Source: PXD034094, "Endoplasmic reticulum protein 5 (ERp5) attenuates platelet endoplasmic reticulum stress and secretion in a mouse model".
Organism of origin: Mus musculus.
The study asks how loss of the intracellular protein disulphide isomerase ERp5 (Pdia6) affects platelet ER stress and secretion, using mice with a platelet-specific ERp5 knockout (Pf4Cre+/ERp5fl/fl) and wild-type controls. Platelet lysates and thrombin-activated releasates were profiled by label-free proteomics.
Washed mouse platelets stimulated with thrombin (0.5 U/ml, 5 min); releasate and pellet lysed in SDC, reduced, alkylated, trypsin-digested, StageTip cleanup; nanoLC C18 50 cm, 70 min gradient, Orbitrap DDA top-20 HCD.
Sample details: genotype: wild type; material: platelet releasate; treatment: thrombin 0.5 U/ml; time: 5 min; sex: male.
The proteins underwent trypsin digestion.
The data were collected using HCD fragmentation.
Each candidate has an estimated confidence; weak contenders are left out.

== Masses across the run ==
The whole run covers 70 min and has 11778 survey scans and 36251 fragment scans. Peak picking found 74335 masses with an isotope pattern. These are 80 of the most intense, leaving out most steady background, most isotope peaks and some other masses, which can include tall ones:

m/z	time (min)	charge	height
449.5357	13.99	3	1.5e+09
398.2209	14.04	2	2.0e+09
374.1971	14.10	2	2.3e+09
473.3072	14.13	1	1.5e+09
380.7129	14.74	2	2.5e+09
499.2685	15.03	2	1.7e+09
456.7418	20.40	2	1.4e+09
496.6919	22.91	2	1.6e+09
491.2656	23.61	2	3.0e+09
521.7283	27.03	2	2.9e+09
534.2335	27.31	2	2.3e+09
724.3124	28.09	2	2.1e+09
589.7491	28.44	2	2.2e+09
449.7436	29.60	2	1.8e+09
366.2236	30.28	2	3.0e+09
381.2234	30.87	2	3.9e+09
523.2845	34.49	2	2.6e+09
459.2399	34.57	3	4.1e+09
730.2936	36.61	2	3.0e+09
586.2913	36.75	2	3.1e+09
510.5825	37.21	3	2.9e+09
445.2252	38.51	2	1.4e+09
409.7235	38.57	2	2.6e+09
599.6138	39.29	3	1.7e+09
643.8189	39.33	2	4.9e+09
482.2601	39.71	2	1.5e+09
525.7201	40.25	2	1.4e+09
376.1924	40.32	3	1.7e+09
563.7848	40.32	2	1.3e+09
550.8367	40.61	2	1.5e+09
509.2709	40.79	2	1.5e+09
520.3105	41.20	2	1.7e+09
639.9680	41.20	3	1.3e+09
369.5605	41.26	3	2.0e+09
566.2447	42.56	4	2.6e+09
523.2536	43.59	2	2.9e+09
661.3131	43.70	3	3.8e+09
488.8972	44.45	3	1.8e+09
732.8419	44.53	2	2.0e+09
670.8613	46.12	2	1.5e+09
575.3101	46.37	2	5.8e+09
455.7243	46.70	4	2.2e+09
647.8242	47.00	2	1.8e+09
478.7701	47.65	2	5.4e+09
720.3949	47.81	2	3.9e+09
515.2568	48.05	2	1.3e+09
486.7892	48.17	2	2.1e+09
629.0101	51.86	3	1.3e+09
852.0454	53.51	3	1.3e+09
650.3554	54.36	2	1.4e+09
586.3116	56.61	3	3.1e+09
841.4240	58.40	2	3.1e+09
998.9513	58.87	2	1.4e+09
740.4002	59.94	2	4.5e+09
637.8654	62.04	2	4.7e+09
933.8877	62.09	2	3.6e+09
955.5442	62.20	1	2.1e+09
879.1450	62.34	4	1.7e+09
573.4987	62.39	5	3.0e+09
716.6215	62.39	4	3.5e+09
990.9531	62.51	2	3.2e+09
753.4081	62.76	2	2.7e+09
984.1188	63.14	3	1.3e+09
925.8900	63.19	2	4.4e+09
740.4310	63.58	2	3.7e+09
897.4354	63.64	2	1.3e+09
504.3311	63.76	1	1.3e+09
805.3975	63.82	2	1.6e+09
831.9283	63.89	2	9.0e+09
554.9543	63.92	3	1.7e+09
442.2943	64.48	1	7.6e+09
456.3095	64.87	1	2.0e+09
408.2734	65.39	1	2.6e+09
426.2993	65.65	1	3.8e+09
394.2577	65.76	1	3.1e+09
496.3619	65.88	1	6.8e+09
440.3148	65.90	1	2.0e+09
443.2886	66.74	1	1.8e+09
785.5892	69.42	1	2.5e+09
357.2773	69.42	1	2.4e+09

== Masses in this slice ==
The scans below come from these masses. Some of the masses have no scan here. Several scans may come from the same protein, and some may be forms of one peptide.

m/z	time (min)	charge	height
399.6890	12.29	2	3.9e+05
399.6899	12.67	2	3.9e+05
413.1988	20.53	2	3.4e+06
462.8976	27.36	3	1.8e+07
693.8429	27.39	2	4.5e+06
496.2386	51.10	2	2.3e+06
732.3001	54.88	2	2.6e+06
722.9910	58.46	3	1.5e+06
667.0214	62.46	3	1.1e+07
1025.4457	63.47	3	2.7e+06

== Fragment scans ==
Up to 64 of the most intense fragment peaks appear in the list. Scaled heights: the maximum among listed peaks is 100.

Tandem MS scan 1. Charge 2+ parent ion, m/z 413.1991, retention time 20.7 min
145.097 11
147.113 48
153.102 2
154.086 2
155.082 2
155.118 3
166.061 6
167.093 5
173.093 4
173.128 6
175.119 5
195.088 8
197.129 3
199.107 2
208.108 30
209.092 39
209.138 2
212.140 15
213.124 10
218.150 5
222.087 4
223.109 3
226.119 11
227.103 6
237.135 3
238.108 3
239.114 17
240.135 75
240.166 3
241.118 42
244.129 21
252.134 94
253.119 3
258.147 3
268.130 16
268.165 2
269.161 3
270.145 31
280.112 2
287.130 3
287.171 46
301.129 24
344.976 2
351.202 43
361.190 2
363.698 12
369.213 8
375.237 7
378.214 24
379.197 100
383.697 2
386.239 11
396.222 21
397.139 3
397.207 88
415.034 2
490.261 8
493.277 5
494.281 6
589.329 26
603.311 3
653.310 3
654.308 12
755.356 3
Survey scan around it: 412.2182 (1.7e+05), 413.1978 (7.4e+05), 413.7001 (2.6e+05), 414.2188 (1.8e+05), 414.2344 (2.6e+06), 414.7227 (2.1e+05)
Likeliest peptide: ATC(+57.02)FQAK, good
Source protein: Afamin (Afm, O89020)
Identified fragments:
145.097  a2
147.113  y1
155.082  b2-18
173.093  b2
218.150  y2
493.277  y4
653.310  y5

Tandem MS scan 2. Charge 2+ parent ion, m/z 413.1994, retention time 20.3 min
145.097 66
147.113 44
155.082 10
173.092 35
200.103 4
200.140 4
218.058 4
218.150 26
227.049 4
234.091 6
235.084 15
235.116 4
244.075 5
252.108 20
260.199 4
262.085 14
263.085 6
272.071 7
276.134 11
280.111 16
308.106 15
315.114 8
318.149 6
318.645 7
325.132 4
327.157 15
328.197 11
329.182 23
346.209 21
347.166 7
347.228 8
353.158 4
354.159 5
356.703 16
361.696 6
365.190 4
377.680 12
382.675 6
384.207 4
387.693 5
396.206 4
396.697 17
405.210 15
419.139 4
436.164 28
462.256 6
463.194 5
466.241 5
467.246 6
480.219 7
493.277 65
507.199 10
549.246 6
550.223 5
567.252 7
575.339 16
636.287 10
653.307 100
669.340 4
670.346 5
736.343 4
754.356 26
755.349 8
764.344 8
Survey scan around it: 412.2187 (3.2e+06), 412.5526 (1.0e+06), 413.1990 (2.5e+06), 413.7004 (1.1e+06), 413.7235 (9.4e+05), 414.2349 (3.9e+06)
Same precursor as scan 1 and at about the same time. Shared peaks include scan 1's b2, y1, y2, y4 and y5.
Likeliest peptide: ATC(+57.02)FQAK, firm
Source protein: Afamin (Afm, O89020)
Identified fragments:
145.097  a2
147.113  y1
155.082  b2-18
173.092  b2
200.103  internal QA
200.140  y2-18
218.150  y2
234.091  internal TC(+57.02)-28
244.075  internal TC(+57.02)-18
262.085  internal TC(+57.02)
276.134  internal FQ
280.111  internal C(+57.02)F-28
308.106  internal C(+57.02)F
315.114  b3-18
318.645  y5-17^2
327.157  y5^2
328.197  y3-18
329.182  y3-17
346.209  y3
377.680  y6^2
436.164  internal C(+57.02)FQ
493.277  y4
507.199  internal C(+57.02)FQA
636.287  y5-17
653.307  y5
736.343  y6-18
754.356  y6

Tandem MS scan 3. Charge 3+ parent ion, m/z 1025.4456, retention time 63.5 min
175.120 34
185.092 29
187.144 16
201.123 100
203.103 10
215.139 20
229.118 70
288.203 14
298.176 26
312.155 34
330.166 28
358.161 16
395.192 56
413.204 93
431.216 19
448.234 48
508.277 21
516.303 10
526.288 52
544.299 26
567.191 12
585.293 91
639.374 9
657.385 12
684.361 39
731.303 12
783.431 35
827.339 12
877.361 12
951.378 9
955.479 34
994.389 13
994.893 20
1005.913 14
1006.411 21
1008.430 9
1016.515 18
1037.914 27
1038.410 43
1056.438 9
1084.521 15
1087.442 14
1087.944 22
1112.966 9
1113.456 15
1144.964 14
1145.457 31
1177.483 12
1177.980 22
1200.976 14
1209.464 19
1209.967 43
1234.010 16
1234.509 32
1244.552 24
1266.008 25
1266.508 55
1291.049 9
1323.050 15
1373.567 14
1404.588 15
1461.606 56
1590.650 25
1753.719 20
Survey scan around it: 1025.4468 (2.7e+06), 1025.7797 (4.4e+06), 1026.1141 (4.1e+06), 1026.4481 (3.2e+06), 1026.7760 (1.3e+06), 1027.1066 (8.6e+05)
Likeliest peptide: DLTTLLEDVSSM(+15.99)YEGC(+57.02)C(+57.02)EGDVVHC(+57.02)IR, firm
Source protein: Afamin (Afm, O89020)
Identified fragments:
175.120  y1
185.092  internal TT-18
187.144  internal LT-28
201.123  a2
203.103  internal TT
215.139  internal LT
229.118  b2
288.203  y2
312.155  b3-18
330.166  b3
358.161  internal LED
413.204  b4-18
431.216  b4
448.234  y3
516.303  a5
526.288  b5-18
544.299  b5
585.293  y4
639.374  b6-18
657.385  b6
684.361  y5
731.303  y12^2
783.431  y6
877.361  y14^2
955.479  y8
994.389  y16^2
994.893  y16^2 13C
1005.913  y17-64^2
1006.411  y17-64^2 13C
1037.914  y17^2
1038.410  y17^2 13C
1084.521  y9
1087.442  y18^2
1087.944  y18^2 13C
1144.964  y19^2
1145.457  y19^2 13C
1200.976  y20-17^2
1244.552  y10
1266.008  y21^2
1266.508  y21^2 13C
1404.588  y11
1461.606  y12
1590.650  y13
1753.719  y14

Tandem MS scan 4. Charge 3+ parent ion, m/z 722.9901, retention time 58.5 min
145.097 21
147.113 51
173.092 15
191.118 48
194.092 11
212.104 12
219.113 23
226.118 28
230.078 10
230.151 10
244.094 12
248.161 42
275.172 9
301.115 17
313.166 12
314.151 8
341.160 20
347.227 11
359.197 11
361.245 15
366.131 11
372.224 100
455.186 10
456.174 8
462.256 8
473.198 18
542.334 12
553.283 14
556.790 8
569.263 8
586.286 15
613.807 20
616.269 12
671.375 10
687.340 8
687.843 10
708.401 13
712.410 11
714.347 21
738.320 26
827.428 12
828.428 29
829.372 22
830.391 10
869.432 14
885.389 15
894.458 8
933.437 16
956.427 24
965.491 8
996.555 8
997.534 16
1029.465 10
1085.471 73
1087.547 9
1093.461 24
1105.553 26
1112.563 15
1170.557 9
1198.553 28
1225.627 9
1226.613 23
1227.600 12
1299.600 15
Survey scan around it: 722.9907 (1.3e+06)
Likeliest peptide: TANDAIQDMLC(+57.02)DM(+15.99)EGLPQK at M+1, firm
Source protein: Afamin (Afm, O89020)
Identified fragments:
145.097  a2
147.113  y1
173.092  b2
275.172  y2
301.115  internal AND
372.224  y3
455.186  b5-18
456.174  b5-17
473.198  b5
542.334  y5
569.263  b6-17
586.286  b6
671.375  y6
714.347  b7
829.372  b8
869.432  y8-64
933.437  y8
1029.465  y9-64
1093.461  y9

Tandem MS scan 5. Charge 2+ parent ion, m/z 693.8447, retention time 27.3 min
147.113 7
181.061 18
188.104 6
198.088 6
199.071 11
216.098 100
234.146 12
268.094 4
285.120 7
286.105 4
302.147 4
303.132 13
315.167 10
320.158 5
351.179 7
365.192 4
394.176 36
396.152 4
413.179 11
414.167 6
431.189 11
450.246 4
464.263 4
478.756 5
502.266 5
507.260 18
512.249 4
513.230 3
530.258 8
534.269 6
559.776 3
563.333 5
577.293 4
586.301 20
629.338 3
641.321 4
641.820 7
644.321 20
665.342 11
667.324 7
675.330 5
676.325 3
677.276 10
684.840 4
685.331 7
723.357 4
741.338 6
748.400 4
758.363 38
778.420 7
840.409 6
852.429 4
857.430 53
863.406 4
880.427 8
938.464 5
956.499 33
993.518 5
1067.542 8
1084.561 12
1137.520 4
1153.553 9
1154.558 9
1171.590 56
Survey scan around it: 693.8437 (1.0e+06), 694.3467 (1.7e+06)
Likeliest peptide: SQSQVVNHIC(+57.02)SK, firm
Source protein: Afamin (Afm, O89020)
Identified fragments:
147.113  y1
188.104  a2
198.088  b2-18
199.071  b2-17
216.098  b2
234.146  y2
285.120  b3-18
286.105  b3-17
303.132  b3
315.167  internal SQV
351.179  internal VNH
365.192  internal NHI
394.176  y3
413.179  b4-18
414.167  b4-17
431.189  b4
450.246  internal VVNH
464.263  internal VNHI
478.756  y8^2
502.266  a5
507.260  y4
512.249  b5-18
513.230  b5-17
530.258  b5
534.269  y9-17^2
577.293  y10-18^2
586.301  y10^2
641.321  y11-18^2
641.820  y11-17^2
644.321  y5
684.840  prec-18^2
685.331  prec-17^2
741.338  y6-17
758.363  y6
840.409  y7-17
852.429  a8
857.430  y7
863.406  b8-17
880.427  b8
956.499  y8
993.518  b9
1067.542  y9-17
1084.561  y9
1153.553  b10
1154.558  y10-17
1171.590  y10

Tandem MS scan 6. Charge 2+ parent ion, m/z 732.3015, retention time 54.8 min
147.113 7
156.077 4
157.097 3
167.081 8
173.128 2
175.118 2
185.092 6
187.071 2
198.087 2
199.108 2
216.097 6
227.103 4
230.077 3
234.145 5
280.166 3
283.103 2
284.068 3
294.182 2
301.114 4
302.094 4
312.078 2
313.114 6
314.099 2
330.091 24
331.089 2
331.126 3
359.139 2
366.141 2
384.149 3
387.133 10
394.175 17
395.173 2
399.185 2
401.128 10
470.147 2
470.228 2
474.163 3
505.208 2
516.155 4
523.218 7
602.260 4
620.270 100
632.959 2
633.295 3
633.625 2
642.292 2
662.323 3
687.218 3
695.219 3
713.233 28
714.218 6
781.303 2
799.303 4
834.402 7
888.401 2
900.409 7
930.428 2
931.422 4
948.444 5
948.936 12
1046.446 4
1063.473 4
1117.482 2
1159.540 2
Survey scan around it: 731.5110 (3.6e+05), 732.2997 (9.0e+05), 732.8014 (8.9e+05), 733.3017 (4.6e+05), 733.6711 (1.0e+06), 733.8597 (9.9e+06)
Likeliest peptide: C(+39.99)WADNTLPEC(+57.02)SK, fair
Source protein: Afamin (Afm, O89020), if the peptide is right
Identified fragments:
147.113  y1
187.071  internal AD
198.087  internal NT-18
199.108  internal PE-28
216.097  internal NT
227.103  internal PE
230.077  internal DN
234.145  y2
301.114  internal ADN
302.094  a2
312.078  b2-18
313.114  internal DNT-18
330.091  b2
331.126  internal DNT
387.133  internal PEC(+57.02)
394.175  y3
401.128  b3
474.163  internal PEC(+57.02)S
505.208  y4-18
516.155  b4
523.218  y4
602.260  y5-18
620.270  y5
713.233  b6-18
714.218  b6-17
834.402  y7
930.428  y8-18
931.422  y8-17
948.444  y8
1046.446  y9-17
1063.473  y9
1117.482  y10-17

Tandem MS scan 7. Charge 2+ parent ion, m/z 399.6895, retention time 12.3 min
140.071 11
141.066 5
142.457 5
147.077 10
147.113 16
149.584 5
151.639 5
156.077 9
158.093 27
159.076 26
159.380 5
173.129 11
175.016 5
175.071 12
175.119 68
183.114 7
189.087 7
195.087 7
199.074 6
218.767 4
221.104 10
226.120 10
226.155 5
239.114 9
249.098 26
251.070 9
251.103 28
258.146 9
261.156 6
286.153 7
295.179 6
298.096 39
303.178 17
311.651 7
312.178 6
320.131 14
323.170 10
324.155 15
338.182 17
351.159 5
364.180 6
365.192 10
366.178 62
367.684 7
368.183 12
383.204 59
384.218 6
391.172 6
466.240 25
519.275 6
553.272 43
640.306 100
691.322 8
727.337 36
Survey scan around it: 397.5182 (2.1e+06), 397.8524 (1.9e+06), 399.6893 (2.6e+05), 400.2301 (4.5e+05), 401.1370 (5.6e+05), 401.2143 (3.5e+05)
Likeliest peptide: ASSSYQR, firm
Source protein: Afamin (Afm, O89020)
Identified fragments:
141.066  b2-18
147.077  internal SS-28
158.093  y1-17
159.076  b2
175.071  internal SS
175.119  y1
251.103  internal SY
286.153  y2-17
303.178  y2
311.651  y5-18^2
391.172  prec-17^2
466.240  y3
553.272  y4
640.306  y5
727.337  y6

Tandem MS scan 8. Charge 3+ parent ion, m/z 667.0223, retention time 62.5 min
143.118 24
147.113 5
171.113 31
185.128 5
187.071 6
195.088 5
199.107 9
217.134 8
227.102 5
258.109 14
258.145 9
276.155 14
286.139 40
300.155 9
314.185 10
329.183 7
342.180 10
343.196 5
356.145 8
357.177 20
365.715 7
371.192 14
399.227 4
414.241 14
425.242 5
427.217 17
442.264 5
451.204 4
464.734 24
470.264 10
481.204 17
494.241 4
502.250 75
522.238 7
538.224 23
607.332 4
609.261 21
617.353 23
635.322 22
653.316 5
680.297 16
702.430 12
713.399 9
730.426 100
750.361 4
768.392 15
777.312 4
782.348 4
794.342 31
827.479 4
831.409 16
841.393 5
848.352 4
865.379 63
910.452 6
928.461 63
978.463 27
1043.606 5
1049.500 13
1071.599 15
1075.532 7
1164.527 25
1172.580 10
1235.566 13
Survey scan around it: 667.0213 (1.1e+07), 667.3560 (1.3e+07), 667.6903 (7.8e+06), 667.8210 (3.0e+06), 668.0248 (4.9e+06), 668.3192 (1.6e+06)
Likeliest peptide: KANVGFLPPFPTLDPEEK, firm
Source protein: Afamin (Afm, O89020)
Identified fragments:
147.113  y1
171.113  internal PT-28
199.107  internal PT
227.102  internal PE
258.145  y2-18
276.155  y2
314.185  b3
342.180  internal PPF
356.145  internal PEE
365.715  b7^2
414.241  b8^2
427.217  internal PTLD
464.734  y8^2
502.250  y4
635.322  y11^2
653.316  internal PTLDPE
702.430  a7
713.399  b7-17
730.426  b7
827.479  b8
831.409  y7
910.452  y8-18
928.461  y8
1043.606  a10
1071.599  b10
1075.532  y9
1172.580  y10

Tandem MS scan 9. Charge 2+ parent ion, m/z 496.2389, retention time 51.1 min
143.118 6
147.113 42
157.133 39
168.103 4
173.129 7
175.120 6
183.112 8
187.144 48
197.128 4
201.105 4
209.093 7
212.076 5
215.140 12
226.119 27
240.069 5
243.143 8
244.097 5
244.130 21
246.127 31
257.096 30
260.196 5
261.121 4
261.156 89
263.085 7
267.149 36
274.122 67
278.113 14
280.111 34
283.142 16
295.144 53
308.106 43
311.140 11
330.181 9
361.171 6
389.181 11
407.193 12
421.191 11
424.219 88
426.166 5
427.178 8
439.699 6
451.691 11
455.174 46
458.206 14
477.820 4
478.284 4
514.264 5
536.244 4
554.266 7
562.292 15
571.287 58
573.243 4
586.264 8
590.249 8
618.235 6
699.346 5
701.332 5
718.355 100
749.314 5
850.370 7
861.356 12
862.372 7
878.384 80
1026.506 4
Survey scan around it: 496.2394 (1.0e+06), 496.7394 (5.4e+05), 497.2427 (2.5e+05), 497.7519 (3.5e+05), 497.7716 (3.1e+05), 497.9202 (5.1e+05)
Likeliest peptide: LC(+57.02)FFYNK, firm
Source protein: Afamin (Afm, O89020)
Identified fragments:
147.113  y1
243.143  y2-18
244.130  y2-17
246.127  a2
261.156  y2
267.149  internal FF-28
274.122  b2
278.113  internal YN
280.111  internal C(+57.02)F-28
283.142  internal FY-28
295.144  internal FF
308.106  internal C(+57.02)F
311.140  internal FY
407.193  y3-17
421.191  b3
424.219  y3
439.699  y6^2
455.174  internal C(+57.02)FF
458.206  internal FFY
554.266  y4-17
571.287  y4
618.235  internal C(+57.02)FFY
701.332  y5-17
718.355  y5
861.356  y6-17
878.384  y6

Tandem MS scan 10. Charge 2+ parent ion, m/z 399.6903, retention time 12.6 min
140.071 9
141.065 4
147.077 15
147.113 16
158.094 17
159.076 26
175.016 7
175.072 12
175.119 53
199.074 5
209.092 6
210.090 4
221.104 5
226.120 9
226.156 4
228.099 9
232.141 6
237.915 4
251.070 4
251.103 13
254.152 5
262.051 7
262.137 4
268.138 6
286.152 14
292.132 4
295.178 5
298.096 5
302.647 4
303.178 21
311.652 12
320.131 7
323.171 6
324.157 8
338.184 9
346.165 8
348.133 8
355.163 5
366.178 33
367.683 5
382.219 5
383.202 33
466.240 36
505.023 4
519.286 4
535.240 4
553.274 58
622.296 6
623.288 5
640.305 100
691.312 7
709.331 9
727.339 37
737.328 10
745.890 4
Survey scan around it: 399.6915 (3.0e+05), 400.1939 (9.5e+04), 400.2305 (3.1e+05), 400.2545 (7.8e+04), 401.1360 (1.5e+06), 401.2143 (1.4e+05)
Same precursor as scan 7 and at about the same time. Recurring here: scan 7's b2, y1, y2, y3, y4, y5 and y6.
Likeliest peptide: ASSSYQR, firm
Source protein: Afamin (Afm, O89020)
Identified fragments:
141.065  b2-18
147.077  internal SS-28
158.094  y1-17
159.076  b2
175.072  internal SS
175.119  y1
228.099  b3-18
251.103  internal SY
268.138  y4-18^2
286.152  y2-17
303.178  y2
311.652  y5-18^2
466.240  y3
553.274  y4
622.296  y5-18
640.305  y5
709.331  y6-18
727.339  y6

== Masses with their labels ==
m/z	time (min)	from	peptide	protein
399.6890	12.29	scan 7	ASSSYQR	Afm
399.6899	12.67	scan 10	ASSSYQR	Afm
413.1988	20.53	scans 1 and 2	ATC(+57.02)FQAK	Afm
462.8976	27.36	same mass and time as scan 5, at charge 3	SQSQVVNHIC(+57.02)SK	Afm
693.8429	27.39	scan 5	SQSQVVNHIC(+57.02)SK	Afm
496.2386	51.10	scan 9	LC(+57.02)FFYNK	Afm
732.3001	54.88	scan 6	C(+39.99)WADNTLPEC(+57.02)SK (uncertain)	Afm, if the peptide is right
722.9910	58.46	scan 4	TANDAIQDMLC(+57.02)DM(+15.99)EGLPQK at M+1	Afm
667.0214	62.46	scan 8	KANVGFLPPFPTLDPEEK	Afm
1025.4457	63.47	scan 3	DLTTLLEDVSSM(+15.99)YEGC(+57.02)C(+57.02)EGDVVHC(+57.02)IR	Afm

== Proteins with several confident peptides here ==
- Scans 1, 2, 3, 4, 5, 7, 8, 9 and 10: 7 peptides of Afamin (Afm, O89020). These scans cover residues 89-107, 123-147, 199-205, 215-221 and 254-291 of its 608 residues. Scan 6 may belong here too.